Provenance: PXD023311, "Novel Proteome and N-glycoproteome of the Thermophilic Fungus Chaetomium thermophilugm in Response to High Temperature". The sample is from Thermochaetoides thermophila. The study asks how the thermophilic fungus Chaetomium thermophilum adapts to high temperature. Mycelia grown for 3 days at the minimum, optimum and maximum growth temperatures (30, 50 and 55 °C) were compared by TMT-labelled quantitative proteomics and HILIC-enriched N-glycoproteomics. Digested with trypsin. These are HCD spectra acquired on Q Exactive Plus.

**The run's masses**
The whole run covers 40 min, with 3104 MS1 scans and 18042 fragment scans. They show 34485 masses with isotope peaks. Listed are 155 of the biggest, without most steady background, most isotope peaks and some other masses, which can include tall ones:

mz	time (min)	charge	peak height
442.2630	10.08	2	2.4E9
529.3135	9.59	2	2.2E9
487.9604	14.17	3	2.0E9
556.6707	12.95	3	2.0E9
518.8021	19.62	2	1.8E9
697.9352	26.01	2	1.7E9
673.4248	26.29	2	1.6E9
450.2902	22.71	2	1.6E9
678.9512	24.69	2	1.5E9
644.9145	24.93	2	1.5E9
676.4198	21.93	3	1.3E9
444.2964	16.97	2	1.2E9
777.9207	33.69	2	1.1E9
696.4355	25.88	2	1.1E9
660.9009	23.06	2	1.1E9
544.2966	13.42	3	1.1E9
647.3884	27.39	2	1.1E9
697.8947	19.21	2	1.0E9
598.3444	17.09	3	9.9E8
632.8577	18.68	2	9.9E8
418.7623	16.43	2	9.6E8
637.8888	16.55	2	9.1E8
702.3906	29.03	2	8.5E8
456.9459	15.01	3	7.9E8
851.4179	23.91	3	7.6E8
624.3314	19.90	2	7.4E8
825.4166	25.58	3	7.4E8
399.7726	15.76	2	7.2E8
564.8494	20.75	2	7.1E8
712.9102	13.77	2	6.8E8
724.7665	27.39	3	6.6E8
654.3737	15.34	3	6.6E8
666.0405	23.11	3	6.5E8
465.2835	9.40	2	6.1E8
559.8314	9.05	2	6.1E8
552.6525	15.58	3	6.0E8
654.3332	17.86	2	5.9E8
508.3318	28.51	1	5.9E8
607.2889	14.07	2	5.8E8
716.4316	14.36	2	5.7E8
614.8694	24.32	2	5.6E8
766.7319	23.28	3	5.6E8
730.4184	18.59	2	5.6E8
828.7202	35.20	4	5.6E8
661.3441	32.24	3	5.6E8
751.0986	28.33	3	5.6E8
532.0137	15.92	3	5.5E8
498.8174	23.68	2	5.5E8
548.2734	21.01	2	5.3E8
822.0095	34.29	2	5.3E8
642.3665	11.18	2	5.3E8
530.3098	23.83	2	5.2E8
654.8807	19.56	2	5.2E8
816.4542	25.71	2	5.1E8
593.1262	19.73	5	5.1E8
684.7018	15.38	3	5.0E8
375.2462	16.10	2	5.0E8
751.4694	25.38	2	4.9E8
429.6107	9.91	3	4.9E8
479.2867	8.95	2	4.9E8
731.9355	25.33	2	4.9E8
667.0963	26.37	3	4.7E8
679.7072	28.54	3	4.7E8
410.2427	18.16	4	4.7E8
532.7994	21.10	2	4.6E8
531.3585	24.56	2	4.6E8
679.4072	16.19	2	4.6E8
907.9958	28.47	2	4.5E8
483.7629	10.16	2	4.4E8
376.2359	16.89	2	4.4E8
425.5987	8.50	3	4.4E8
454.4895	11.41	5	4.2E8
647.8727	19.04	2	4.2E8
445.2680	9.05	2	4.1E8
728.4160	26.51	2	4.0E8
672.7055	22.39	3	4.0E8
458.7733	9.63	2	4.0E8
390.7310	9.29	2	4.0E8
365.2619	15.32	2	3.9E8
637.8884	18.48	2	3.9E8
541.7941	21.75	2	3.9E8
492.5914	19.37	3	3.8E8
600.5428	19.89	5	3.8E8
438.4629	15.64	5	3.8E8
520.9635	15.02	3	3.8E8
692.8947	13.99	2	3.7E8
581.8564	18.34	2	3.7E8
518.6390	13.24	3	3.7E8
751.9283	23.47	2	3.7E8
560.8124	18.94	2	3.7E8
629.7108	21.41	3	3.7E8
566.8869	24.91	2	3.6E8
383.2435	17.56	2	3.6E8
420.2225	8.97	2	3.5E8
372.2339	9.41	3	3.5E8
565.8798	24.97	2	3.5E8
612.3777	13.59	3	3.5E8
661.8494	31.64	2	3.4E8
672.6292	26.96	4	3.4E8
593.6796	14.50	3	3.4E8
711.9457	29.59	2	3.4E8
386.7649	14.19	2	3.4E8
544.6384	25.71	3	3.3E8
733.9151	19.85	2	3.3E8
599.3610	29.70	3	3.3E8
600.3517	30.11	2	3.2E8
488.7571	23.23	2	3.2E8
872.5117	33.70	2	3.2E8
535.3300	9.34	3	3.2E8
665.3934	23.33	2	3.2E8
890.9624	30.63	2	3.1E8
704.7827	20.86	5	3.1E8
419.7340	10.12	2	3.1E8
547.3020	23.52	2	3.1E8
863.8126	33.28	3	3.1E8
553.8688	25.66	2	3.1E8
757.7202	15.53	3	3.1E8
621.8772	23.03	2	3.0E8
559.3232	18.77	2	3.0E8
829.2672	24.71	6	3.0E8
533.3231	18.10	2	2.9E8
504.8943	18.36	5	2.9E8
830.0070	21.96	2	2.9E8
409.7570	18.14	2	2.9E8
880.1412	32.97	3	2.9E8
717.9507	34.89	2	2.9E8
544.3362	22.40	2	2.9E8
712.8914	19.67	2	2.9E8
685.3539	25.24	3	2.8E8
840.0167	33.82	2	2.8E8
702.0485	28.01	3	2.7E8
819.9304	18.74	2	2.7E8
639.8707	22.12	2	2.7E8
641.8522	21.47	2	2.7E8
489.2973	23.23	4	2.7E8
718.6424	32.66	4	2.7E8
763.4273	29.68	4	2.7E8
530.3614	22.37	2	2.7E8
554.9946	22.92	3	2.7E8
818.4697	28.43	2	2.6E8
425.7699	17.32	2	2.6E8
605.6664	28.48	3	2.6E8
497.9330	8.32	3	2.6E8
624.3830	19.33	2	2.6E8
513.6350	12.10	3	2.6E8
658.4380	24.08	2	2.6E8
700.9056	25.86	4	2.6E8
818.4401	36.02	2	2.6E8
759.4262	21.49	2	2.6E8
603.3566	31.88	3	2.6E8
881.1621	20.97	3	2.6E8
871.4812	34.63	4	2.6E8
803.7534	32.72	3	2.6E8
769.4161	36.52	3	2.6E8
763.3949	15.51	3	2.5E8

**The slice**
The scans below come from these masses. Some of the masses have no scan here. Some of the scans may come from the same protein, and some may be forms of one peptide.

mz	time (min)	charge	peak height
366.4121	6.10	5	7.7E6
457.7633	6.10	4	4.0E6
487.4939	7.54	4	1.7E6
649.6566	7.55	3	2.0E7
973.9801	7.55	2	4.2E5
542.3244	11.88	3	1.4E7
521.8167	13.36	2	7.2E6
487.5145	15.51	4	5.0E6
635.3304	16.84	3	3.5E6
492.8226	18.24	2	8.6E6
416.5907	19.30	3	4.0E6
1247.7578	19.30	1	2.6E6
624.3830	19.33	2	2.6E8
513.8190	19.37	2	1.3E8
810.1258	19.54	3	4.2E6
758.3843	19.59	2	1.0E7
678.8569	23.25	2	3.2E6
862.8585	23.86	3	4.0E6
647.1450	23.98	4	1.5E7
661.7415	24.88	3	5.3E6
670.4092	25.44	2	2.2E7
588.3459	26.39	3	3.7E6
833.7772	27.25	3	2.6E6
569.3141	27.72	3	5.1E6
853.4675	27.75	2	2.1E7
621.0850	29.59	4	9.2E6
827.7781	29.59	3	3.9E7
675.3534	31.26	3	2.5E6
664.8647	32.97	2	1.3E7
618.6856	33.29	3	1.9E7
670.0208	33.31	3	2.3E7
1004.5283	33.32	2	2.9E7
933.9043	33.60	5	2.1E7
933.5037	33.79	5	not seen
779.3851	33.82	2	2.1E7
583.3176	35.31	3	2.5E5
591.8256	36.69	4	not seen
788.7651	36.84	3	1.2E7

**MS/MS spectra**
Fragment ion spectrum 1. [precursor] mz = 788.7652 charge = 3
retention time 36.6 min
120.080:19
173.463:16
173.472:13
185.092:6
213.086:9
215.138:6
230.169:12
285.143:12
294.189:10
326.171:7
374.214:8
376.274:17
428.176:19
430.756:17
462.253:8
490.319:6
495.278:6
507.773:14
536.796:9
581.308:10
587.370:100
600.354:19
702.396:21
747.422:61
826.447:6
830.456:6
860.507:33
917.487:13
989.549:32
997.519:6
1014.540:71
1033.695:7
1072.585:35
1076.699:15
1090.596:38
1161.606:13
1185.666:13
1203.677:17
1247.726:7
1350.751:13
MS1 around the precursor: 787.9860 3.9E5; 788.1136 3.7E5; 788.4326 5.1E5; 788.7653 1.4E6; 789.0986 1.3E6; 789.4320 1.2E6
Assignment: (+229.16)-IEQFIETLFPSQDPNK(+229.16) - confident
From: Squalene synthase (CTHT_0047830, G0SAU6, Chaetomium thermophilum)
Annotated peaks: 376.274 -> y1; 490.319 -> y2; 587.370 -> y3; 294.189 -> y3(2+); 702.396 -> y4; 830.456 -> y5; 917.487 -> y6; 1014.540 -> y7; 507.773 -> y7(2+); 1161.606 -> y8; 581.308 -> y8(2+); 600.354 -> b3; 747.422 -> b4; 860.507 -> b5; 989.549 -> b6; 1090.596 -> b7; 1203.677 -> b8; 1350.751 -> b9; 997.519 -> y7-17; 1072.585 -> b7-18; 1185.666 -> b8-18; 185.092 -> int PS; 213.086 -> int DP; 215.138 -> int TL; 428.176 -> int PSQD; 120.080 -> immonium F; 230.169 -> tag ion

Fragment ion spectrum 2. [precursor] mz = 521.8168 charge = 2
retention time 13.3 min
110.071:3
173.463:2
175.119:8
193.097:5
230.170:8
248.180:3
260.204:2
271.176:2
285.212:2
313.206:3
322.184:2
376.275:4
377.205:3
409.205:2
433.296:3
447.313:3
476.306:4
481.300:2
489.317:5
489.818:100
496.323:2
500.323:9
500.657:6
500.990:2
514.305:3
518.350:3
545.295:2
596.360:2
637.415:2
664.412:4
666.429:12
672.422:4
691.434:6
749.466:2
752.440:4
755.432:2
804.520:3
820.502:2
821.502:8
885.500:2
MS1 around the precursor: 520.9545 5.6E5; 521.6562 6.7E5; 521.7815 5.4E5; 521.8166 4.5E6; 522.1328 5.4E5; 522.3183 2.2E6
Assignment: (+229.16)-M(+15.99)PAPIIR - probable
From: fumarate hydratase (CTHT_0012530, G0S168, Chaetomium thermophilum)
Annotated peaks: 175.119 -> y1; 666.429 -> y6; 377.205 -> b1; 545.295 -> b3; 755.432 -> b5; 271.176 -> y2-17; 481.300 -> b3-64; 691.434 -> b5-64; 804.520 -> b6-64; 489.818 -> precursor-64(2+); 230.170 -> tag ion

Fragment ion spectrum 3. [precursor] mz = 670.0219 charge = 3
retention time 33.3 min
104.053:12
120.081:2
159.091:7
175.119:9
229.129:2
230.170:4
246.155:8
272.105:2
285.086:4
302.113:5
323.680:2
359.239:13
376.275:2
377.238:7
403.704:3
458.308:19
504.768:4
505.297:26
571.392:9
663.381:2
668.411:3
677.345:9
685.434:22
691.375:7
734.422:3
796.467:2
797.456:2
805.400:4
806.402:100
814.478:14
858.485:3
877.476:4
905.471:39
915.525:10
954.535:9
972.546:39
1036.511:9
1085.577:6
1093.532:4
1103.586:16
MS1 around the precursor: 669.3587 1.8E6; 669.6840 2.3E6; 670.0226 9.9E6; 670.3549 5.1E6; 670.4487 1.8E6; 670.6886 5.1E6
Assignment: (+229.16)-FQWDVMGTENLVIAR - confident
From: Isocitrate lyase (CTHT_0010800, G0S0P9, Chaetomium thermophilum)
Annotated peaks: 175.119 -> y1; 246.155 -> y2; 359.239 -> y3; 458.308 -> y4; 571.392 -> y5; 685.434 -> y6; 814.478 -> y7; 915.525 -> y8; 972.546 -> y9; 1103.586 -> y10; 377.238 -> b1; 505.297 -> b2; 691.375 -> b3; 806.402 -> b4; 905.471 -> b5; 1036.511 -> b6; 1093.532 -> b7; 229.129 -> y2-17; 668.411 -> y6-17; 796.467 -> y7-18; 797.456 -> y7-17; 954.535 -> y9-18; 1085.577 -> y10-18; 663.381 -> a3; 877.476 -> a5; 302.113 -> int WD; 104.053 -> immonium M; 120.081 -> immonium F; 159.091 -> immonium W; 230.170 -> tag ion

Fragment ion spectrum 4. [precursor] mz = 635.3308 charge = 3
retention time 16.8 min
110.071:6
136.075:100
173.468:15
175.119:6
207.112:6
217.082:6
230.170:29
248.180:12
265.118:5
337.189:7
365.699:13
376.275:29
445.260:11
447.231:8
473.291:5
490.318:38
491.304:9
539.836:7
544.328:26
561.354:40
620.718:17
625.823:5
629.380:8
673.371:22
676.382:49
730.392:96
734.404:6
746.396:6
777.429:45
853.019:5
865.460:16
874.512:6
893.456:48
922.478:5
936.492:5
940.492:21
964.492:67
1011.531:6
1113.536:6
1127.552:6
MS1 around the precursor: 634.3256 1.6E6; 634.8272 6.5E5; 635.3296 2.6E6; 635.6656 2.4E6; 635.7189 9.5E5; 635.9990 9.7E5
Assignment: (+229.16)-SGAVEGYAYTDANK(+229.16) - confident
From: Cytochrome c (CTHT_0002850, G0RZG2, Chaetomium thermophilum)
Annotated peaks: 376.275 -> y1; 490.318 -> y2; 561.354 -> y3; 676.382 -> y4; 777.429 -> y5; 940.492 -> y6; 1011.531 -> y7; 445.260 -> b3; 544.328 -> b4; 673.371 -> b5; 730.392 -> b6; 893.456 -> b7; 964.492 -> b8; 1127.552 -> b9; 473.291 -> y2-17; 922.478 -> y6-18; 865.460 -> a7; 936.492 -> a8; 217.082 -> int TD; 265.118 -> int YT; 136.075 -> immonium Y; 230.170 -> tag ion

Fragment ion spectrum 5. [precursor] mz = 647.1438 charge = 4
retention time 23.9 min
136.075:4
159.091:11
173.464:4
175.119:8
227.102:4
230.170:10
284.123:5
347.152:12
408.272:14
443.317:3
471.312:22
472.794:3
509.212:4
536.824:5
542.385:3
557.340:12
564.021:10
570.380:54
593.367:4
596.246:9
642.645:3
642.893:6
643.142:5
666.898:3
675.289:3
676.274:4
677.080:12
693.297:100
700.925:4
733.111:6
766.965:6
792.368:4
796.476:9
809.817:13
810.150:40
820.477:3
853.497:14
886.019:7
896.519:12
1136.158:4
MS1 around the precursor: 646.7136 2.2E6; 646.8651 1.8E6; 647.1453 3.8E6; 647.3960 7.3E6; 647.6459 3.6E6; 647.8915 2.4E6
Assignment: (+229.16)-IK(+229.16)DEQIFK(+229.16)PIEPALTR - confident
From: Putative FAD binding protein (CTHT_0038400, G0S8K4, Chaetomium thermophilum)
Annotated peaks: 175.119 -> y1; 557.340 -> y5; 896.519 -> y8; 700.925 -> y10(2+); 886.019 -> y13(2+); 408.272 -> b3(2+); 472.794 -> b4(2+); 536.824 -> b5(2+); 593.367 -> b6(2+); 666.898 -> b7(2+); 564.021 -> b8(3+); 677.080 -> b11(3+); 733.111 -> b13(3+); 642.645 -> precursor-18(4+); 642.893 -> precursor-17(4+); 230.170 -> tag ion; 643.142 -> precursor-17(4+)+i

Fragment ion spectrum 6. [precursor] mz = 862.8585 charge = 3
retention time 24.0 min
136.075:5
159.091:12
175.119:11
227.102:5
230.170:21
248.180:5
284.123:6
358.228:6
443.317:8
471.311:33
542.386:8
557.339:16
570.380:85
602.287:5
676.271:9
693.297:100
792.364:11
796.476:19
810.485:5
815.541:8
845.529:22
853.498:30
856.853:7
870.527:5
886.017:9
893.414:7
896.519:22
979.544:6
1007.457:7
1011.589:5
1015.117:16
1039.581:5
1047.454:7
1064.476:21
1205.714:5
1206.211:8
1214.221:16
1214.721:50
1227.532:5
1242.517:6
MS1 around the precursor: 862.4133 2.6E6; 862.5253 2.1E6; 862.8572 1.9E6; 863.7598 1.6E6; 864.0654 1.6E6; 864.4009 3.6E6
Assignment: (+229.16)-IK(+229.16)DEQIFK(+229.16)PIEPALTR isolated at M+1 - likely
From: Putative FAD binding protein (CTHT_0038400, G0S8K4, Chaetomium thermophilum), if the peptide is right
Annotated peaks: 175.119 -> y1; 557.339 -> y5; 896.519 -> y8; 886.017 -> y13(2+); 815.541 -> b3; 845.529 -> b8(2+); 1015.117 -> b11(2+); 856.853 -> precursor-17(3+); 230.170 -> tag ion

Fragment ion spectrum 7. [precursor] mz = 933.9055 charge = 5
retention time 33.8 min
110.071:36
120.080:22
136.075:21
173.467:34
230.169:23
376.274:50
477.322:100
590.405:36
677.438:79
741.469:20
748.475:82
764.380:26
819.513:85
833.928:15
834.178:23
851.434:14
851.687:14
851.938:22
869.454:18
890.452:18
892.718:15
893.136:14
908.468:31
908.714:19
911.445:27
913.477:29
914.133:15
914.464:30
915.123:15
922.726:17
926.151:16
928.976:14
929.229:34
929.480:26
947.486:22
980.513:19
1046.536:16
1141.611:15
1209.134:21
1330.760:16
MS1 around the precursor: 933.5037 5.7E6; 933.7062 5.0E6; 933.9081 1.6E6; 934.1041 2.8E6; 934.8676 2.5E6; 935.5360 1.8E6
Assignment: (+229.16)-M(+15.99)TGTQFYTAPNK(+229.16)FEALAAHDAVVQAHGALNTLAASLTK(+229.16) isolated at M+3 - possible; alternatively (+229.16)-M(+15.99)TGTQFYTAPN(+0.98)K(+229.16)FEALAAHDAVVQAHGALNTLAASLTK(+229.16) isolated at M+2 - unlikely
From: fumarate hydratase (CTHT_0012530, G0S168, Chaetomium thermophilum)
Annotated peaks, assuming the first: 376.274 -> y1; 477.322 -> y2; 590.405 -> y3; 677.438 -> y4; 748.475 -> y5; 819.513 -> y6; 764.380 -> b5; 911.445 -> b6; 1209.134 -> b18(2+); 890.452 -> b20(3+); 914.133 -> b21(3+); 1046.536 -> b25(3+); 110.071 -> immonium H; 120.080 -> immonium F; 136.075 -> immonium Y; 230.169 -> tag ion; 914.464 -> b21(3+)+i

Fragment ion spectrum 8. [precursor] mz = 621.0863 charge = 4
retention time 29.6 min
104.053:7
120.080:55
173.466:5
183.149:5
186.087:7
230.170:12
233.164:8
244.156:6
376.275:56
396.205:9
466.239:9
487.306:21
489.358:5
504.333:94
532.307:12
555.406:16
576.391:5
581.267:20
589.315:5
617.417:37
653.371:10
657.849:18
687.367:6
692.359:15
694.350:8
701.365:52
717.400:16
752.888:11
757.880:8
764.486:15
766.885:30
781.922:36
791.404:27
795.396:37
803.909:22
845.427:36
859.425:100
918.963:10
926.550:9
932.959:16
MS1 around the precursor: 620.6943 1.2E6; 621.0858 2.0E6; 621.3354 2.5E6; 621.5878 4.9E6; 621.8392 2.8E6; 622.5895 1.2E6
Assignment: (+229.16)-LMDRPELTESMGQFLQK(+229.16) - confident
From: Squalene synthase (CTHT_0047830, G0SAU6, Chaetomium thermophilum)
Annotated peaks: 376.275 -> y1; 504.333 -> y2; 617.417 -> y3; 764.486 -> y4; 589.315 -> b3; 657.849 -> b9(2+); 701.365 -> b10(2+); 766.885 -> b11(2+); 795.396 -> b12(2+); 859.425 -> b13(2+); 932.959 -> b14(2+); 487.306 -> y2-17; 244.156 -> y2-17(2+); 692.359 -> b10-18(2+); 757.880 -> b11-18(2+); 186.087 -> int GQ; 104.053 -> immonium M; 120.080 -> immonium F; 230.170 -> tag ion

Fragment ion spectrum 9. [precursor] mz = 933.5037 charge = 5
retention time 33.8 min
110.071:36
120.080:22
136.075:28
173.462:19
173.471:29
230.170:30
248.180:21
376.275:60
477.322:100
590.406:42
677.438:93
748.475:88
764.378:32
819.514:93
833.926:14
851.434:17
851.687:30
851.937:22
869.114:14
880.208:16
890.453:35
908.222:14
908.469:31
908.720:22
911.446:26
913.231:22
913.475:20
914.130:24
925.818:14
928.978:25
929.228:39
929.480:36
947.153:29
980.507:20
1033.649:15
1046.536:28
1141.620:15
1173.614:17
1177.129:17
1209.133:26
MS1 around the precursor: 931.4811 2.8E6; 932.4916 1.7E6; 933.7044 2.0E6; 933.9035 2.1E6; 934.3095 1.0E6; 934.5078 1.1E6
Assignment: (+229.16)-M(+15.99)TGTQFYTAPNK(+229.16)FEALAAHDAVVQAHGALNTLAASLTK(+229.16) isolated at M+1 - likely; alternatively (+229.16)-M(+15.99)TGTQFYTAPN(+0.98)K(+229.16)FEALAAHDAVVQAHGALNTLAASLTK(+229.16) - unlikely; alternatively (+229.16)-M(+15.99)TGTQFYTAPNK(+229.16)FEALAAHDAVVQAHGALN(+0.98)TLAASLTK(+229.16) - unlikely
From: fumarate hydratase (CTHT_0012530, G0S168, Chaetomium thermophilum)
Annotated peaks, assuming the first: 376.275 -> y1; 477.322 -> y2; 590.406 -> y3; 677.438 -> y4; 748.475 -> y5; 819.514 -> y6; 1033.649 -> y8; 764.378 -> b5; 911.446 -> b6; 1173.614 -> b17(2+); 1209.133 -> b18(2+); 890.453 -> b20(3+); 914.130 -> b21(3+); 947.153 -> b22(3+); 1046.536 -> b25(3+); 110.071 -> immonium H; 120.080 -> immonium F; 136.075 -> immonium Y; 230.170 -> tag ion

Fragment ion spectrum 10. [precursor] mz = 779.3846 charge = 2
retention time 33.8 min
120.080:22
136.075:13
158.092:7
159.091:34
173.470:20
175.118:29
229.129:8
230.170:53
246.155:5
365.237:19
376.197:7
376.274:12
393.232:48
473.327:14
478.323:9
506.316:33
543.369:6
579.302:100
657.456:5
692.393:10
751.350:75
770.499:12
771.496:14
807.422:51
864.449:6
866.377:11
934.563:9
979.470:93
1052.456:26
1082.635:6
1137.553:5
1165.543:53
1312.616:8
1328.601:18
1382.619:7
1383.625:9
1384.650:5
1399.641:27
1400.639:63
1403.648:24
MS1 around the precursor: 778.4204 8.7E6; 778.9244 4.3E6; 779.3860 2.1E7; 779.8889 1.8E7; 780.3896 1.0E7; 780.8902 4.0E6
Assignment: (+229.16)-YLWDGDWFAR - confident
From: Uncharacterized protein (CTHT_0019620, G0S346, Chaetomium thermophilum)
Annotated peaks: 175.118 -> y1; 246.155 -> y2; 579.302 -> y4; 751.350 -> y6; 866.377 -> y7; 1052.456 -> y8; 393.232 -> b1; 506.316 -> b2; 692.393 -> b3; 807.422 -> b4; 864.449 -> b5; 979.470 -> b6; 1165.543 -> b7; 1312.616 -> b8; 158.092 -> y1-17; 229.129 -> y2-17; 376.197 -> y3-17; 365.237 -> a1; 478.323 -> a2; 1137.553 -> a7; 120.080 -> immonium F; 136.075 -> immonium Y; 159.091 -> immonium W; 230.170 -> tag ion

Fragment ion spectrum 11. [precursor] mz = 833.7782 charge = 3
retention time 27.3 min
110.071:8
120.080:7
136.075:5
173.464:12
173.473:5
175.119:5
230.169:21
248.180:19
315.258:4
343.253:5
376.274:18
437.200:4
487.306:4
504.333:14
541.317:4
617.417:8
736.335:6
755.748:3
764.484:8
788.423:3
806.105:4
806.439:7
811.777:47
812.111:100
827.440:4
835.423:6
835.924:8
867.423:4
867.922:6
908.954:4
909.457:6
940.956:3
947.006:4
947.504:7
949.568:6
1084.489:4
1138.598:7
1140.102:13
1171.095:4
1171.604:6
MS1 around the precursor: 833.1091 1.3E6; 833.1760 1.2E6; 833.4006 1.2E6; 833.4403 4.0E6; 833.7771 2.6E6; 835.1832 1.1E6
Assignment: (+229.16)-LM(+15.99)DRPELTESMGQFLQK(+229.16) isolated at M+2 - likely; alternatively (+229.16)-LMDRPELTESM(+15.99)GQFLQK(+229.16) isolated at M+2 - unlikely
From: Squalene synthase (CTHT_0047830, G0SAU6, Chaetomium thermophilum)
Annotated peaks, assuming the first: 376.274 -> y1; 504.333 -> y2; 617.417 -> y3; 764.484 -> y4; 949.568 -> y6; 947.006 -> y14(2+); 343.253 -> b1; 867.423 -> b13(2+); 940.956 -> b14(2+); 487.306 -> y2-17; 541.317 -> b3-64; 315.258 -> a1; 811.777 -> precursor-64(3+); 827.440 -> precursor-17(3+); 120.080 -> immonium F; 230.169 -> tag ion; 812.111 -> precursor-64(3+)+i; 867.922 -> b13(2+)+i; 947.504 -> y14(2+)+i

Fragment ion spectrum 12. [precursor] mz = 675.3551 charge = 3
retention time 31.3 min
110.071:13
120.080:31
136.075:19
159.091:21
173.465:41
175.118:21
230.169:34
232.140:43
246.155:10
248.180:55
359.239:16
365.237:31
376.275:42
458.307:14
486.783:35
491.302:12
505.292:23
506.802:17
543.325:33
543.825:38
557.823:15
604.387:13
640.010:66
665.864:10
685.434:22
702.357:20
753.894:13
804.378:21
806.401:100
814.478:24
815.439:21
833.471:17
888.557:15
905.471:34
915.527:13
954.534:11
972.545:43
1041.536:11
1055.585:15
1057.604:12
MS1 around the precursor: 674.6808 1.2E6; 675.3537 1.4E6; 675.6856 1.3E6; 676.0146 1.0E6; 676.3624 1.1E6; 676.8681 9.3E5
Against scan 3, the neutral mass is about 16.00 Da heavier. The peaks in common include scan 3's y1, y2, y3, y4, y6, y7, y8 and y9.
Assignment: (+229.16)-FQWDVM(+15.99)GTENLVIAR - confident
From: Isocitrate lyase (CTHT_0010800, G0S0P9, Chaetomium thermophilum)
Annotated peaks: 175.118 -> y1; 246.155 -> y2; 359.239 -> y3; 458.307 -> y4; 685.434 -> y6; 814.478 -> y7; 915.527 -> y8; 972.545 -> y9; 505.292 -> b2; 806.401 -> b4; 905.471 -> b5; 954.534 -> y9-18; 1055.585 -> y10-64; 120.080 -> immonium F; 159.091 -> immonium W; 230.169 -> tag ion

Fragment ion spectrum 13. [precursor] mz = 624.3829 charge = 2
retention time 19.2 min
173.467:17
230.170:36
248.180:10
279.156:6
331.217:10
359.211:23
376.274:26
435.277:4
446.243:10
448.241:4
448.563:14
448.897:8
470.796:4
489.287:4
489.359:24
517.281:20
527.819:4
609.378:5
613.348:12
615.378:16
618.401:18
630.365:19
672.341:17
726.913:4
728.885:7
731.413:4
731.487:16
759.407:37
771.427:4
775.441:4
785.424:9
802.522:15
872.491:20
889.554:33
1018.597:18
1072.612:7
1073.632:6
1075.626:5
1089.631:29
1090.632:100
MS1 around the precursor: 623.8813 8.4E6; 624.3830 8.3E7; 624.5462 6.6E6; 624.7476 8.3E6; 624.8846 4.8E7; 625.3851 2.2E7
Assignment: (+229.16)-ESALELK(+229.16) - confident
From: fumarate hydratase (CTHT_0012530, G0S168, Chaetomium thermophilum)
Annotated peaks: 376.274 -> y1; 489.359 -> y2; 618.401 -> y3; 731.487 -> y4; 802.522 -> y5; 889.554 -> y6; 359.211 -> b1; 446.243 -> b2; 517.281 -> b3; 630.365 -> b4; 759.407 -> b5; 872.491 -> b6; 331.217 -> a1; 489.287 -> a3; 731.413 -> a5; 615.378 -> precursor-18(2+); 230.170 -> tag ion

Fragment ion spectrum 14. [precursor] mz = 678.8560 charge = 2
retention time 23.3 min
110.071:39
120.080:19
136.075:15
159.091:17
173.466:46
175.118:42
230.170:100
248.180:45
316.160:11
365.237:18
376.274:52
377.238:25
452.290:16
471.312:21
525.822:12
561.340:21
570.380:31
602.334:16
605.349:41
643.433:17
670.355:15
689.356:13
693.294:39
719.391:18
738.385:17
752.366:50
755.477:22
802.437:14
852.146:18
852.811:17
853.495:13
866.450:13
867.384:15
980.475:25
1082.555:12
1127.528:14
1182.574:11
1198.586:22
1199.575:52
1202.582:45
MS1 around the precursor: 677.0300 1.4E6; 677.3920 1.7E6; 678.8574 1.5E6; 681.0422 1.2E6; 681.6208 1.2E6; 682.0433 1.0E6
Assignment: (+229.16)-FIDNFSAGTR - confident
From: Phosphopantothenate-cysteine ligase-like protein (CTHT_0012610, G0S176, Chaetomium thermophilum)
Annotated peaks: 175.118 -> y1; 752.366 -> y7; 980.475 -> y9; 377.238 -> b1; 605.349 -> b3; 719.391 -> b4; 866.450 -> b5; 316.160 -> y3-17; 120.080 -> immonium F; 230.170 -> tag ion

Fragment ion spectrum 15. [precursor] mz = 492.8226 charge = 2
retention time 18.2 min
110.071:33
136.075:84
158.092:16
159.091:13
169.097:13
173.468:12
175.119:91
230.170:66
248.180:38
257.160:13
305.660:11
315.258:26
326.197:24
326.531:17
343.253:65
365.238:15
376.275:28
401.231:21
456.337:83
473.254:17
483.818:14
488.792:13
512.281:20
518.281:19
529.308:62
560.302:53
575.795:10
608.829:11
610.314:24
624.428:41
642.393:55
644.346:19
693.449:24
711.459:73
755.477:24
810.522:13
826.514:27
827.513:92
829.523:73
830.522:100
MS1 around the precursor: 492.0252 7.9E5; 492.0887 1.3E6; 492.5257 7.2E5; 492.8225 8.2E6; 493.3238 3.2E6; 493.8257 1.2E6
Assignment: (+229.16)-IIPASVR - confident
From: WIBG Mago-binding domain-containing protein (CTHT_0056420, G0SC95, Chaetomium thermophilum)
Annotated peaks: 175.119 -> y1; 529.308 -> y5; 642.393 -> y6; 343.253 -> b1; 456.337 -> b2; 624.428 -> b4; 711.459 -> b5; 810.522 -> b6; 158.092 -> y1-17; 257.160 -> y2-17; 512.281 -> y5-17; 693.449 -> b5-18; 315.258 -> a1; 483.818 -> precursor-18(2+); 169.097 -> int PA; 230.170 -> tag ion

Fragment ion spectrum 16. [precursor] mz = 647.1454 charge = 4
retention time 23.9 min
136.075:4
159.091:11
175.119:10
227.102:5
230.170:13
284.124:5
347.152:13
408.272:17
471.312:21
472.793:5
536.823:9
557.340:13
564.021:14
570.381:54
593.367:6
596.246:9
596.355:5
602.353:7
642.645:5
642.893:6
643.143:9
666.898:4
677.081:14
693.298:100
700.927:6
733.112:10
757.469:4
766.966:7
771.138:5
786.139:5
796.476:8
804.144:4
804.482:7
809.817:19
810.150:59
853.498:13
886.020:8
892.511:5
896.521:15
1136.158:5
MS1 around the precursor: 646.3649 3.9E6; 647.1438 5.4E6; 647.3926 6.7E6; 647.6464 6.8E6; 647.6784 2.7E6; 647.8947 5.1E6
Same precursor as scan 5 and at about the same time. Shared peaks include that scan's b8(3+), b11(3+), b13(3+), y1, y5, y8, y10(2+) and y13(2+).
Assignment: (+229.16)-IK(+229.16)DEQIFK(+229.16)PIEPALTR - confident
From: Putative FAD binding protein (CTHT_0038400, G0S8K4, Chaetomium thermophilum)
Annotated peaks: 175.119 -> y1; 557.340 -> y5; 896.521 -> y8; 700.927 -> y10(2+); 757.469 -> y11(2+); 886.020 -> y13(2+); 408.272 -> b3(2+); 472.793 -> b4(2+); 536.823 -> b5(2+); 593.367 -> b6(2+); 666.898 -> b7(2+); 564.021 -> b8(3+); 677.081 -> b11(3+); 733.112 -> b13(3+); 804.482 -> b15(3+); 642.645 -> precursor-18(4+); 642.893 -> precursor-17(4+); 230.170 -> tag ion; 643.143 -> precursor-17(4+)+i

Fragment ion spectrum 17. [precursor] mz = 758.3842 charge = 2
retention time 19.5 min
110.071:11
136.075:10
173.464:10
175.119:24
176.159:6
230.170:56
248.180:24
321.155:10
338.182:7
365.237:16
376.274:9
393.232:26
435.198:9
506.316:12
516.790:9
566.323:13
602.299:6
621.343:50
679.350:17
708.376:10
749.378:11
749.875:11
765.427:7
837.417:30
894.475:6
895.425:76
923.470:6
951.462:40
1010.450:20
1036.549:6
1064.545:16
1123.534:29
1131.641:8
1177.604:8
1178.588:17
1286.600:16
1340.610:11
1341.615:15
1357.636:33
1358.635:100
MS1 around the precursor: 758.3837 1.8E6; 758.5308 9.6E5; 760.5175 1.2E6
Assignment: (+229.16)-YLDSENLNYR - confident
From: Putative FAD binding protein (CTHT_0038400, G0S8K4, Chaetomium thermophilum)
Annotated peaks: 175.119 -> y1; 338.182 -> y2; 679.350 -> y5; 895.425 -> y7; 1010.450 -> y8; 1123.534 -> y9; 393.232 -> b1; 506.316 -> b2; 621.343 -> b3; 708.376 -> b4; 837.417 -> b5; 951.462 -> b6; 1064.545 -> b7; 1178.588 -> b8; 321.155 -> y2-17; 435.198 -> y3-17; 365.237 -> a1; 923.470 -> a6; 1036.549 -> a7; 749.378 -> precursor-18(2+); 749.875 -> precursor-17(2+); 136.075 -> immonium Y; 230.170 -> tag ion

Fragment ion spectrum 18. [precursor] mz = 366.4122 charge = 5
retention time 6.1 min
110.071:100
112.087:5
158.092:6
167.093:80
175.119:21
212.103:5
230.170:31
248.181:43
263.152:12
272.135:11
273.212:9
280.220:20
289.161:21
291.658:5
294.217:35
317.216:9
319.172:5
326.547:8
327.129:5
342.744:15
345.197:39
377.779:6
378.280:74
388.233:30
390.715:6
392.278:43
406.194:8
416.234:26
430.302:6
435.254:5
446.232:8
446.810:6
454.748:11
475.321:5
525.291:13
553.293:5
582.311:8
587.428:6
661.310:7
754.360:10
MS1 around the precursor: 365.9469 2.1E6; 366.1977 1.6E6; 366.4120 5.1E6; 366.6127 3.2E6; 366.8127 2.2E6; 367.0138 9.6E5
Assignment: (+229.16)-K(+229.16)PVH(+57.02)PNDHVNR - possible; alternatively (+229.16)-K(+229.16)PVHPNDH(+57.02)VNR - unlikely
From: fumarate hydratase (CTHT_0012530, G0S168, Chaetomium thermophilum), if the peptide is right
Annotated peaks, assuming the first: 175.119 -> y1; 289.161 -> y2; 388.233 -> y3; 525.291 -> y4; 754.360 -> y6; 587.428 -> b1; 294.217 -> b1(2+); 342.744 -> b2(2+); 392.278 -> b3(2+); 326.547 -> b4(3+); 435.254 -> b7(3+); 158.092 -> y1-17; 272.135 -> y2-17; 212.103 -> int PN; 327.129 -> int PND; 110.071 -> immonium H; 112.087 -> immonium R-17; 230.170 -> tag ion

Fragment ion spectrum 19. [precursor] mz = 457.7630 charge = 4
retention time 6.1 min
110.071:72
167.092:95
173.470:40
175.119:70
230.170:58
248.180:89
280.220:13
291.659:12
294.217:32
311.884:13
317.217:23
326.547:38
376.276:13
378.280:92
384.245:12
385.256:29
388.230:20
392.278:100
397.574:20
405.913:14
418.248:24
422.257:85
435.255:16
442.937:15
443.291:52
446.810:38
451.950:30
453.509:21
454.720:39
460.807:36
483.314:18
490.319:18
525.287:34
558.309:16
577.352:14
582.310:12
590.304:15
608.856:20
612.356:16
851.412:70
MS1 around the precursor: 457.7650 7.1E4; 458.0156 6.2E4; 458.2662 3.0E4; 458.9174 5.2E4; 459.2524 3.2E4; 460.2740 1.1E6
Assignment: (+229.16)-K(+229.16)PVHPNDH(+57.02)VNR - likely
From: fumarate hydratase (CTHT_0012530, G0S168, Chaetomium thermophilum), if the peptide is right
Annotated peaks: 175.119 -> y1; 388.230 -> y3; 582.310 -> y4; 291.659 -> y4(2+); 454.720 -> y7(2+); 294.217 -> b1(2+); 392.278 -> b3(2+); 460.807 -> b4(2+); 453.509 -> precursor-17(4+); 110.071 -> immonium H; 230.170 -> tag ion

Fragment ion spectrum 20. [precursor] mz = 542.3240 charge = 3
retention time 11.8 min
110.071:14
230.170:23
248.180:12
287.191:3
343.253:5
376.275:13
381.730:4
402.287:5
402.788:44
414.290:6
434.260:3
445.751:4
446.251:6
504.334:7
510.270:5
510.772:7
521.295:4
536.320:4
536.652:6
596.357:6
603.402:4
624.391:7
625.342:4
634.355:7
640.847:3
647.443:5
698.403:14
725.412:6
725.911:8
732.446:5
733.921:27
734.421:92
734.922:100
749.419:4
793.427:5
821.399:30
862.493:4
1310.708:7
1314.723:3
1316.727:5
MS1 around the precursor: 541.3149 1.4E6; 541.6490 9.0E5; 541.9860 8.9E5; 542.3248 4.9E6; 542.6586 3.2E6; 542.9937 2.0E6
Assignment: (+229.16)-GFSQGDAK(+229.16)K(+229.16) - confident
From: Cytochrome c (CTHT_0002850, G0RZG2, Chaetomium thermophilum)
Annotated peaks: 376.275 -> y1; 402.788 -> y3(2+); 596.357 -> y7(2+); 287.191 -> b1; 434.260 -> b2; 521.295 -> b3; 821.399 -> b6; 536.320 -> precursor-18(3+); 536.652 -> precursor-17(3+); 230.170 -> tag ion

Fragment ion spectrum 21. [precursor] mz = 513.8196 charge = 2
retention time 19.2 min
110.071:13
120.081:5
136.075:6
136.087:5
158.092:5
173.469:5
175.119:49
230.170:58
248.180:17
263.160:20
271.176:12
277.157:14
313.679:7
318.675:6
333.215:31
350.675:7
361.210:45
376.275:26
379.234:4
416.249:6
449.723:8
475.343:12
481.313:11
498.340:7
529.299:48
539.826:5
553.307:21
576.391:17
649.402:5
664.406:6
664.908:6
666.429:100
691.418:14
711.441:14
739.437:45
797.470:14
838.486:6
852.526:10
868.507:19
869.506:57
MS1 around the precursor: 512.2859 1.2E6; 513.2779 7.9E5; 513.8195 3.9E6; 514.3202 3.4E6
Compared with scan 2, this peptide measures about 15.99 Da lighter. Shared peaks include that scan's y1 and y6. Shifted by that mass: that scan's b1 to 361.210, b3 to 529.299, b5 to 739.437.
Assignment: (+229.16)-MPAPIIR - probable
From: fumarate hydratase (CTHT_0012530, G0S168, Chaetomium thermophilum)
Annotated peaks: 175.119 -> y1; 498.340 -> y4; 666.429 -> y6; 361.210 -> b1; 529.299 -> b3; 739.437 -> b5; 852.526 -> b6; 158.092 -> y1-17; 271.176 -> y2-17; 481.313 -> y4-17; 649.402 -> y6-17; 333.215 -> a1; 711.441 -> a5; 379.234 -> int PAPI; 230.170 -> tag ion

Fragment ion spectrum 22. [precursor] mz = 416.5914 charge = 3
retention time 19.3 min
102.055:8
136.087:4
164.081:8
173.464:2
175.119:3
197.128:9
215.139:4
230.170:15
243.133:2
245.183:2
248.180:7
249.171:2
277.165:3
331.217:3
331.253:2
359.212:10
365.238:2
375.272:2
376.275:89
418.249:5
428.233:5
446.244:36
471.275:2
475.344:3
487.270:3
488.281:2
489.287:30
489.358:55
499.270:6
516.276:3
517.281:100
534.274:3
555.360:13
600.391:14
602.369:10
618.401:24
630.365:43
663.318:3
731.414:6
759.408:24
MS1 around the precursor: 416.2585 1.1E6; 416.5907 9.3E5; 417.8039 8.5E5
Same neutral mass as scan 13, in a different charge state and at about the same time. Shared peaks include scan 13's b1, b2, b3, b4, b5, y1, y2 and y3.
Assignment: (+229.16)-ESALELK(+229.16) - confident
From: fumarate hydratase (CTHT_0012530, G0S168, Chaetomium thermophilum)
Annotated peaks: 376.275 -> y1; 489.358 -> y2; 245.183 -> y2(2+); 618.401 -> y3; 359.212 -> b1; 446.244 -> b2; 517.281 -> b3; 630.365 -> b4; 759.408 -> b5; 600.391 -> y3-18; 428.233 -> b2-18; 499.270 -> b3-18; 331.217 -> a1; 418.249 -> a2; 489.287 -> a3; 602.369 -> a4; 731.414 -> a5; 215.139 -> int LE-28; 243.133 -> int LE; 102.055 -> immonium E; 230.170 -> tag ion

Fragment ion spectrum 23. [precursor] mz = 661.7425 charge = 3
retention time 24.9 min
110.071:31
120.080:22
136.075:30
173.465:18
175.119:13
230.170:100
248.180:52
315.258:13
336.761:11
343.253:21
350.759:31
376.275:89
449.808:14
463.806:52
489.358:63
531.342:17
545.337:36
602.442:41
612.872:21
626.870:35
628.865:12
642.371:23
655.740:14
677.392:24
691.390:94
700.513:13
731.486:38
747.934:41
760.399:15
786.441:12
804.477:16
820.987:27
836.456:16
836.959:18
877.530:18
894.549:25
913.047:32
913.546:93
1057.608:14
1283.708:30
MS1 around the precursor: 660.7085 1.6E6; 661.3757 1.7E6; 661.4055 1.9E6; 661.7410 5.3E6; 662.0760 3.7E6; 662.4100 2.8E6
Assignment: (+229.16)-IK(+229.16)PEYYEIIK(+229.16) - confident
From: Squalene synthase (CTHT_0047830, G0SAU6, Chaetomium thermophilum)
Annotated peaks: 376.275 -> y1; 489.358 -> y2; 602.442 -> y3; 731.486 -> y4; 894.549 -> y5; 1057.608 -> y6; 1283.708 -> y8; 820.987 -> y9(2+); 343.253 -> b1; 700.513 -> b2; 350.759 -> b2(2+); 463.806 -> b4(2+); 545.337 -> b5(2+); 626.870 -> b6(2+); 691.390 -> b7(2+); 747.934 -> b8(2+); 804.477 -> b9(2+); 877.530 -> y5-17; 315.258 -> a1; 655.740 -> precursor-18(3+); 136.075 -> immonium Y; 230.170 -> tag ion

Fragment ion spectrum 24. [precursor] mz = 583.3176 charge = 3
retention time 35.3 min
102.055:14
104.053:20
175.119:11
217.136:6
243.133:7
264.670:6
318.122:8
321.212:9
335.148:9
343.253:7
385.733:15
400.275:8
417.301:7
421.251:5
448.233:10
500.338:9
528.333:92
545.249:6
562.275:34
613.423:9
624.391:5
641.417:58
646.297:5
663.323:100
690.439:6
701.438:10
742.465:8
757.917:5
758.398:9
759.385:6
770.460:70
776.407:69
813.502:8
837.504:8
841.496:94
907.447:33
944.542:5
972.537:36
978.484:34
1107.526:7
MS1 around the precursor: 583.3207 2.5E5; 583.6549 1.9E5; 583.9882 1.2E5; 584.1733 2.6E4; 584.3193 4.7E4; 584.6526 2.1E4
Assignment: (+229.16)-LGQLEAMLTNLC(+57.02)R - confident
From: GTP-binding protein (CTHT_0024310, G0S5C4, Chaetomium thermophilum)
Annotated peaks: 175.119 -> y1; 335.148 -> y2; 448.233 -> y3; 562.275 -> y4; 663.323 -> y5; 776.407 -> y6; 907.447 -> y7; 978.484 -> y8; 1107.526 -> y9; 343.253 -> b1; 400.275 -> b2; 528.333 -> b3; 641.417 -> b4; 770.460 -> b5; 841.496 -> b6; 972.537 -> b7; 318.122 -> y2-17; 545.249 -> y4-17; 646.297 -> y5-17; 758.398 -> y6-18; 759.385 -> y6-17; 624.391 -> b4-17; 500.338 -> a3; 613.423 -> a4; 742.465 -> a5; 813.502 -> a6; 944.542 -> a7; 243.133 -> int LE; 102.055 -> immonium E; 104.053 -> immonium M

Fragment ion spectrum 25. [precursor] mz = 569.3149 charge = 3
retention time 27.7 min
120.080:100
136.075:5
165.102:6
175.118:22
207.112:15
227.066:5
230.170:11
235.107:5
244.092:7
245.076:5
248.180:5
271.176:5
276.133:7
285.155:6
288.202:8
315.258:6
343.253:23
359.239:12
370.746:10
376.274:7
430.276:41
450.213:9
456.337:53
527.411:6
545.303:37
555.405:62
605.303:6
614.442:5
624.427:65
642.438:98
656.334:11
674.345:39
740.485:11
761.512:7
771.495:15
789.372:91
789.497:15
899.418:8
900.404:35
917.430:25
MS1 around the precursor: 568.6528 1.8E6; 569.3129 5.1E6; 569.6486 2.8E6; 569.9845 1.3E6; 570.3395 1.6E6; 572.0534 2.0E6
Assignment: (+229.16)-IIVSFQDEDAAIR - confident
From: Putative calcineurin-binding protein (CTHT_0016020, G0S253, Chaetomium thermophilum)
Annotated peaks: 175.118 -> y1; 288.202 -> y2; 359.239 -> y3; 430.276 -> y4; 545.303 -> y5; 674.345 -> y6; 789.372 -> y7; 917.430 -> y8; 343.253 -> b1; 456.337 -> b2; 555.405 -> b3; 642.438 -> b4; 789.497 -> b5; 271.176 -> y2-17; 656.334 -> y6-18; 899.418 -> y8-18; 900.404 -> y8-17; 450.213 -> y8-18(2+); 624.427 -> b4-18; 771.495 -> b5-18; 315.258 -> a1; 527.411 -> a3; 614.442 -> a4; 761.512 -> a5; 207.112 -> int SF-28; 227.066 -> int DE-18; 235.107 -> int SF; 244.092 -> int QD; 245.076 -> int DE; 276.133 -> int FQ; 120.080 -> immonium F; 230.170 -> tag ion

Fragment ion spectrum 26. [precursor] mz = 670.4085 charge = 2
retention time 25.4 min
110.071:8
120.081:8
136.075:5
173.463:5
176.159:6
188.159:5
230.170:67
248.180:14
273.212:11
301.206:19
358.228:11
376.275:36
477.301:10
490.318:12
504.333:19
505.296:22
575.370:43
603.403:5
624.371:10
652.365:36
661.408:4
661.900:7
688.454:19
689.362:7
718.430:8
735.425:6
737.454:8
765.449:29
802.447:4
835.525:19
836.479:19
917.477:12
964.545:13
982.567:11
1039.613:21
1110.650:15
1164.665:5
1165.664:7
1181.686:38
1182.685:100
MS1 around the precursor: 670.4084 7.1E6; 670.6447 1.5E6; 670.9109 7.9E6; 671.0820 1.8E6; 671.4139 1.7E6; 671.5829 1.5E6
Assignment: (+229.16)-AGFFIAQK(+229.16) - confident
From: Putative FAD binding protein (CTHT_0038400, G0S8K4, Chaetomium thermophilum)
Annotated peaks: 376.275 -> y1; 504.333 -> y2; 575.370 -> y3; 688.454 -> y4; 835.525 -> y5; 1039.613 -> y7; 301.206 -> b1; 358.228 -> b2; 505.296 -> b3; 652.365 -> b4; 765.449 -> b5; 836.479 -> b6; 964.545 -> b7; 273.212 -> a1; 477.301 -> a3; 624.371 -> a4; 737.454 -> a5; 661.408 -> precursor-18(2+); 661.900 -> precursor-17(2+); 120.081 -> immonium F; 230.170 -> tag ion

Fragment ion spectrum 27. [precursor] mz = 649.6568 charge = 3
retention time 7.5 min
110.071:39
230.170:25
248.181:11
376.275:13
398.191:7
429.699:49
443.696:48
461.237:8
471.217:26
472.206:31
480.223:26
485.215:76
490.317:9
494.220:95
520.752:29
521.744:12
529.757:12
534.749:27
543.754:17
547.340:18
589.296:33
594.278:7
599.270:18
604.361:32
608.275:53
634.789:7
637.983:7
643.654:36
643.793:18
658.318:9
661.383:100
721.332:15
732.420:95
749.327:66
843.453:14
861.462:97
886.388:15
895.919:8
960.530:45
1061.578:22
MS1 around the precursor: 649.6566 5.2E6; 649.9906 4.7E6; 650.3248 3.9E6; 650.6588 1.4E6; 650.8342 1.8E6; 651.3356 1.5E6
Assignment: (+229.16)-C(+57.02)AQC(+57.02)HTVEAGGGNK(+229.16) - confident
From: Cytochrome c (CTHT_0002850, G0RZG2, Chaetomium thermophilum)
Annotated peaks: 376.275 -> y1; 490.317 -> y2; 547.340 -> y3; 604.361 -> y4; 661.383 -> y5; 732.420 -> y6; 861.462 -> y7; 960.530 -> y8; 1061.578 -> y9; 461.237 -> b2; 589.296 -> b3; 749.327 -> b4; 886.388 -> b5; 443.696 -> b5(2+); 494.220 -> b6(2+); 543.754 -> b7(2+); 608.275 -> b8(2+); 643.793 -> b9(2+); 843.453 -> y7-18; 485.215 -> b6-18(2+); 534.749 -> b7-18(2+); 599.270 -> b8-18(2+); 634.789 -> b9-18(2+); 721.332 -> a4; 643.654 -> precursor-18(3+); 110.071 -> immonium H; 230.170 -> tag ion

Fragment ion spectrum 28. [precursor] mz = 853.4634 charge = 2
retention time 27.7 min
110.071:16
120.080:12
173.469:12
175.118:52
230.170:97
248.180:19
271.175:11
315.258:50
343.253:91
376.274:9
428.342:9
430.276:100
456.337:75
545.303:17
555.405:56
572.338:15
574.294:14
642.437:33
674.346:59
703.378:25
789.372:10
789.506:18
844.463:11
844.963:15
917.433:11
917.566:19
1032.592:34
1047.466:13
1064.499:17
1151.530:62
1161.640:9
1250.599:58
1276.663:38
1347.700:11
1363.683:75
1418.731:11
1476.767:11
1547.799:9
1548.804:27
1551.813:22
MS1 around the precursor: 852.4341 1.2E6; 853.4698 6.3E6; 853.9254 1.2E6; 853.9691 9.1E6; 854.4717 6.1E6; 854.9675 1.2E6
Same neutral mass as scan 25, in a different charge state and at about the same time. Recurring here: scan 25's b4, b5, y1, y4, y5, y6, y7 and y8.
Assignment: (+229.16)-IIVSFQDEDAAIR - probable
From: Putative calcineurin-binding protein (CTHT_0016020, G0S253, Chaetomium thermophilum)
Annotated peaks: 175.118 -> y1; 430.276 -> y4; 545.303 -> y5; 674.346 -> y6; 789.372 -> y7; 917.433 -> y8; 1064.499 -> y9; 1151.530 -> y10; 1250.599 -> y11; 1363.683 -> y12; 343.253 -> b1; 456.337 -> b2; 555.405 -> b3; 642.437 -> b4; 789.506 -> b5; 917.566 -> b6; 1032.592 -> b7; 1161.640 -> b8; 1276.663 -> b9; 1347.700 -> b10; 1418.731 -> b11; 271.175 -> y2-17; 1047.466 -> y9-17; 315.258 -> a1; 428.342 -> a2; 844.463 -> precursor-18(2+); 844.963 -> precursor-17(2+); 120.080 -> immonium F; 230.170 -> tag ion

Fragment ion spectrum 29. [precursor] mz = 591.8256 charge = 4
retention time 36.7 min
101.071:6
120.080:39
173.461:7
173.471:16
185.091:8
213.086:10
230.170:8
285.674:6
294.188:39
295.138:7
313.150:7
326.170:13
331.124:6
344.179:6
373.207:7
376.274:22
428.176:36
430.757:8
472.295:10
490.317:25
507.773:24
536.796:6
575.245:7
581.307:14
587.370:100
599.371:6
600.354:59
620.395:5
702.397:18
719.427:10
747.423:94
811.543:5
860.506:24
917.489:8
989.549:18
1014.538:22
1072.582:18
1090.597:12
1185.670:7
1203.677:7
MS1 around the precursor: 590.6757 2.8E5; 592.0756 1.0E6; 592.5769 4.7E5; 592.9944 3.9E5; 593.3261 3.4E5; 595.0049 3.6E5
The same neutral mass as scan 1, in a different charge state and at about the same time. Shared peaks include scan 1's y2, y3, y3(2+), y4, y6, y7, y7(2+) and y8(2+).
Assignment: (+229.16)-IEQFIETLFPSQDPNK(+229.16) - confident
From: Squalene synthase (CTHT_0047830, G0SAU6, Chaetomium thermophilum)
Annotated peaks: 376.274 -> y1; 490.317 -> y2; 587.370 -> y3; 294.188 -> y3(2+); 702.397 -> y4; 917.489 -> y6; 1014.538 -> y7; 507.773 -> y7(2+); 581.307 -> y8(2+); 472.295 -> b2; 600.354 -> b3; 747.423 -> b4; 860.506 -> b5; 989.549 -> b6; 1090.597 -> b7; 1203.677 -> b8; 285.674 -> y3-17(2+); 1072.582 -> b7-18; 1185.670 -> b8-18; 719.427 -> a4; 185.091 -> int PS; 213.086 -> int DP; 295.138 -> int PSQ-18; 313.150 -> int PSQ; 326.170 -> int IET-18; 331.124 -> int SQD; 344.179 -> int IET; 428.176 -> int PSQD; 101.071 -> immonium Q; 120.080 -> immonium F; 230.170 -> tag ion

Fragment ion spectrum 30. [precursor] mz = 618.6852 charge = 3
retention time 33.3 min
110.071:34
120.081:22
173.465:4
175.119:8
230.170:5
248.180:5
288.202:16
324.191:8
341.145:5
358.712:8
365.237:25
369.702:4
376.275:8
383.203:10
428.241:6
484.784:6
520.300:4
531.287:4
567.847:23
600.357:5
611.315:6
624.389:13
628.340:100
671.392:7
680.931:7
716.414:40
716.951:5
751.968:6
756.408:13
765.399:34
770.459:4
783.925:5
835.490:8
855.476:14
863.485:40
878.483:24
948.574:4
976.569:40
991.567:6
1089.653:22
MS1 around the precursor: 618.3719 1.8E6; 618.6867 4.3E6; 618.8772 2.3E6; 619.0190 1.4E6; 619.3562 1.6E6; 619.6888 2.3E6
Assignment: (+229.16)-Q(-17.03)LVYFLLHPNELR - likely
From: Squalene synthase (CTHT_0047830, G0SAU6, Chaetomium thermophilum), if the peptide is right
Annotated peaks: 175.119 -> y1; 288.202 -> y2; 531.287 -> y4; 628.340 -> y5; 765.399 -> y6; 383.203 -> y6(2+); 878.483 -> y7; 991.567 -> y8; 716.414 -> b4; 863.485 -> b5; 976.569 -> b6; 1089.653 -> b7; 783.925 -> b11(2+); 611.315 -> y5-17; 835.490 -> a5; 948.574 -> a6; 341.145 -> int PNE; 110.071 -> immonium H; 120.081 -> immonium F; 230.170 -> tag ion

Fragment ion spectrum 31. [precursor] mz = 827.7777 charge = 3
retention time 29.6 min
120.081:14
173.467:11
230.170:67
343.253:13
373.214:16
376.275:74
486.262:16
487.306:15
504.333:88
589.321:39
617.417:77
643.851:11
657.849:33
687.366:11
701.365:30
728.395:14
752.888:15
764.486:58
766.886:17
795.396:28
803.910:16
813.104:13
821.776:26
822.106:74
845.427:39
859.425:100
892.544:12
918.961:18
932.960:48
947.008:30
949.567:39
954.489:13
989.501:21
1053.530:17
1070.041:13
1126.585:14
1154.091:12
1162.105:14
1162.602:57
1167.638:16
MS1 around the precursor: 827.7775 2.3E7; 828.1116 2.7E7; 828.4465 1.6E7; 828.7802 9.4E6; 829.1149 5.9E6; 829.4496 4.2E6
Same neutral mass as scan 8, in a different charge state and at about the same time. Recurring here: that scan's b11(2+), b12(2+), b13(2+), b14(2+), y1, y2, y3 and y4.
Assignment: (+229.16)-LMDRPELTESMGQFLQK(+229.16) - confident
From: Squalene synthase (CTHT_0047830, G0SAU6, Chaetomium thermophilum)
Annotated peaks: 376.275 -> y1; 504.333 -> y2; 617.417 -> y3; 764.486 -> y4; 892.544 -> y5; 949.567 -> y6; 1167.638 -> y8; 947.008 -> y14(2+); 1070.041 -> y16(2+); 343.253 -> b1; 589.321 -> b3; 373.214 -> b4(2+); 486.262 -> b6(2+); 657.849 -> b9(2+); 701.365 -> b10(2+); 766.886 -> b11(2+); 795.396 -> b12(2+); 859.425 -> b13(2+); 932.960 -> b14(2+); 989.501 -> b15(2+); 1053.530 -> b16(2+); 487.306 -> y2-17; 728.395 -> b4-17; 954.489 -> b6-17; 821.776 -> precursor-18(3+); 822.106 -> precursor-17(3+); 120.081 -> immonium F; 230.170 -> tag ion

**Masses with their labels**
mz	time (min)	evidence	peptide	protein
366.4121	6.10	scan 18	(+229.16)-K(+229.16)PVH(+57.02)PNDHVNR (uncertain)	fumarate hydratase (G0S168), if the peptide is right
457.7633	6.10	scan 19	(+229.16)-K(+229.16)PVHPNDH(+57.02)VNR (uncertain)	fumarate hydratase (G0S168), if the peptide is right
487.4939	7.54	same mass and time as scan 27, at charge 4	(+229.16)-C(+57.02)AQC(+57.02)HTVEAGGGNK(+229.16)	Cytochrome c (G0RZG2)
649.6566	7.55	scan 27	(+229.16)-C(+57.02)AQC(+57.02)HTVEAGGGNK(+229.16)	Cytochrome c (G0RZG2)
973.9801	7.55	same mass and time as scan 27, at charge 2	(+229.16)-C(+57.02)AQC(+57.02)HTVEAGGGNK(+229.16)	Cytochrome c (G0RZG2)
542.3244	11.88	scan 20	(+229.16)-GFSQGDAK(+229.16)K(+229.16)	Cytochrome c (G0RZG2)
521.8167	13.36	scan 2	(+229.16)-M(+15.99)PAPIIR	fumarate hydratase (G0S168)
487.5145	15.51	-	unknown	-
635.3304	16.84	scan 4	(+229.16)-SGAVEGYAYTDANK(+229.16)	Cytochrome c (G0RZG2)
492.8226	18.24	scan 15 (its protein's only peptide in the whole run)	(+229.16)-IIPASVR	WIBG Mago-binding domain-containing protein (G0SC95) (rests on one peptide)
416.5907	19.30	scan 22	(+229.16)-ESALELK(+229.16)	fumarate hydratase (G0S168)
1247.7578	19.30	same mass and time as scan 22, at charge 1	(+229.16)-ESALELK(+229.16)	fumarate hydratase (G0S168)
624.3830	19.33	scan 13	(+229.16)-ESALELK(+229.16)	fumarate hydratase (G0S168)
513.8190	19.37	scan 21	(+229.16)-MPAPIIR	fumarate hydratase (G0S168)
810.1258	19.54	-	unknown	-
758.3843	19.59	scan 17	(+229.16)-YLDSENLNYR	Putative FAD binding protein (G0S8K4)
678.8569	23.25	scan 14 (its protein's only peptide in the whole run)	(+229.16)-FIDNFSAGTR	Phosphopantothenate-cysteine ligase-like protein (G0S176) (rests on one peptide)
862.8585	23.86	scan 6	(+229.16)-IK(+229.16)DEQIFK(+229.16)PIEPALTR isolated at M+1 (uncertain)	Putative FAD binding protein (G0S8K4), if the peptide is right
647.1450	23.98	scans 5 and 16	(+229.16)-IK(+229.16)DEQIFK(+229.16)PIEPALTR	Putative FAD binding protein (G0S8K4)
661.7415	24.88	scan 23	(+229.16)-IK(+229.16)PEYYEIIK(+229.16)	Squalene synthase (G0SAU6)
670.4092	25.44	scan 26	(+229.16)-AGFFIAQK(+229.16)	Putative FAD binding protein (G0S8K4)
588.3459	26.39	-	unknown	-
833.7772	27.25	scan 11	(+229.16)-LM(+15.99)DRPELTESMGQFLQK(+229.16) isolated at M+2 (site uncertain)	Squalene synthase (G0SAU6)
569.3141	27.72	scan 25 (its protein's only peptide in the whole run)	(+229.16)-IIVSFQDEDAAIR	Putative calcineurin-binding protein (G0S253) (rests on one peptide)
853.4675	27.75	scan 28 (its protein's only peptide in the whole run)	(+229.16)-IIVSFQDEDAAIR	Putative calcineurin-binding protein (G0S253) (rests on one peptide)
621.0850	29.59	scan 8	(+229.16)-LMDRPELTESMGQFLQK(+229.16)	Squalene synthase (G0SAU6)
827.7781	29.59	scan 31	(+229.16)-LMDRPELTESMGQFLQK(+229.16)	Squalene synthase (G0SAU6)
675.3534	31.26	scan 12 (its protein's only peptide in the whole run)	(+229.16)-FQWDVM(+15.99)GTENLVIAR	Isocitrate lyase (G0S0P9) (rests on one peptide)
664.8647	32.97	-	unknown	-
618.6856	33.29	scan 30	(+229.16)-Q(-17.03)LVYFLLHPNELR (uncertain)	Squalene synthase (G0SAU6), if the peptide is right
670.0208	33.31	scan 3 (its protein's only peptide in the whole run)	(+229.16)-FQWDVMGTENLVIAR	Isocitrate lyase (G0S0P9) (rests on one peptide)
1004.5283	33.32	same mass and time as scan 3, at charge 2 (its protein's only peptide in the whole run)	(+229.16)-FQWDVMGTENLVIAR	Isocitrate lyase (G0S0P9) (rests on one peptide)
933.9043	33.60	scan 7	(+229.16)-M(+15.99)TGTQFYTAPNK(+229.16)FEALAAHDAVVQAHGALNTLAASLTK(+229.16) isolated at M+3 (uncertain)	fumarate hydratase (G0S168)
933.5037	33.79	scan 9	(+229.16)-M(+15.99)TGTQFYTAPNK(+229.16)FEALAAHDAVVQAHGALNTLAASLTK(+229.16) isolated at M+1 (uncertain)	fumarate hydratase (G0S168)
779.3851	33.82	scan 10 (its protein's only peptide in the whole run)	(+229.16)-YLWDGDWFAR	Uncharacterized protein (G0S346) (rests on one peptide)
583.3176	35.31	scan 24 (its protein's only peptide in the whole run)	(+229.16)-LGQLEAMLTNLC(+57.02)R	GTP-binding protein (G0S5C4) (rests on one peptide)
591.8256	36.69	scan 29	(+229.16)-IEQFIETLFPSQDPNK(+229.16)	Squalene synthase (G0SAU6)
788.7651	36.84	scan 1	(+229.16)-IEQFIETLFPSQDPNK(+229.16)	Squalene synthase (G0SAU6)

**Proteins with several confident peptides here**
- Scans 1, 8, 11, 23, 29 and 31: 3 peptides of Squalene synthase (CTHT_0047830, G0SAU6, Chaetomium thermophilum). These scans cover residues 139-148, 207-223 and 345-360 of its 431 residues. Scan 30 may belong here too.
- Scans 2, 7, 9, 13, 21 and 22: 3 peptides of fumarate hydratase (CTHT_0012530, G0S168, Chaetomium thermophilum). These scans cover residues 116-122, 330-367 and 514-520 of its 544 residues. Scans 18 and 19 may belong here too.
- Scans 4, 20 and 27: 3 peptides of Cytochrome c (CTHT_0002850, G0RZG2, Chaetomium thermophilum). These scans cover residues 2-10, 19-32 and 45-58 of its 108 residues.
- Scans 5, 16, 17 and 26: 3 peptides of Putative FAD binding protein (CTHT_0038400, G0S8K4, Chaetomium thermophilum). These scans cover residues 57-72, 263-272 and 300-307 of its 387 residues. Scan 6 may belong here too.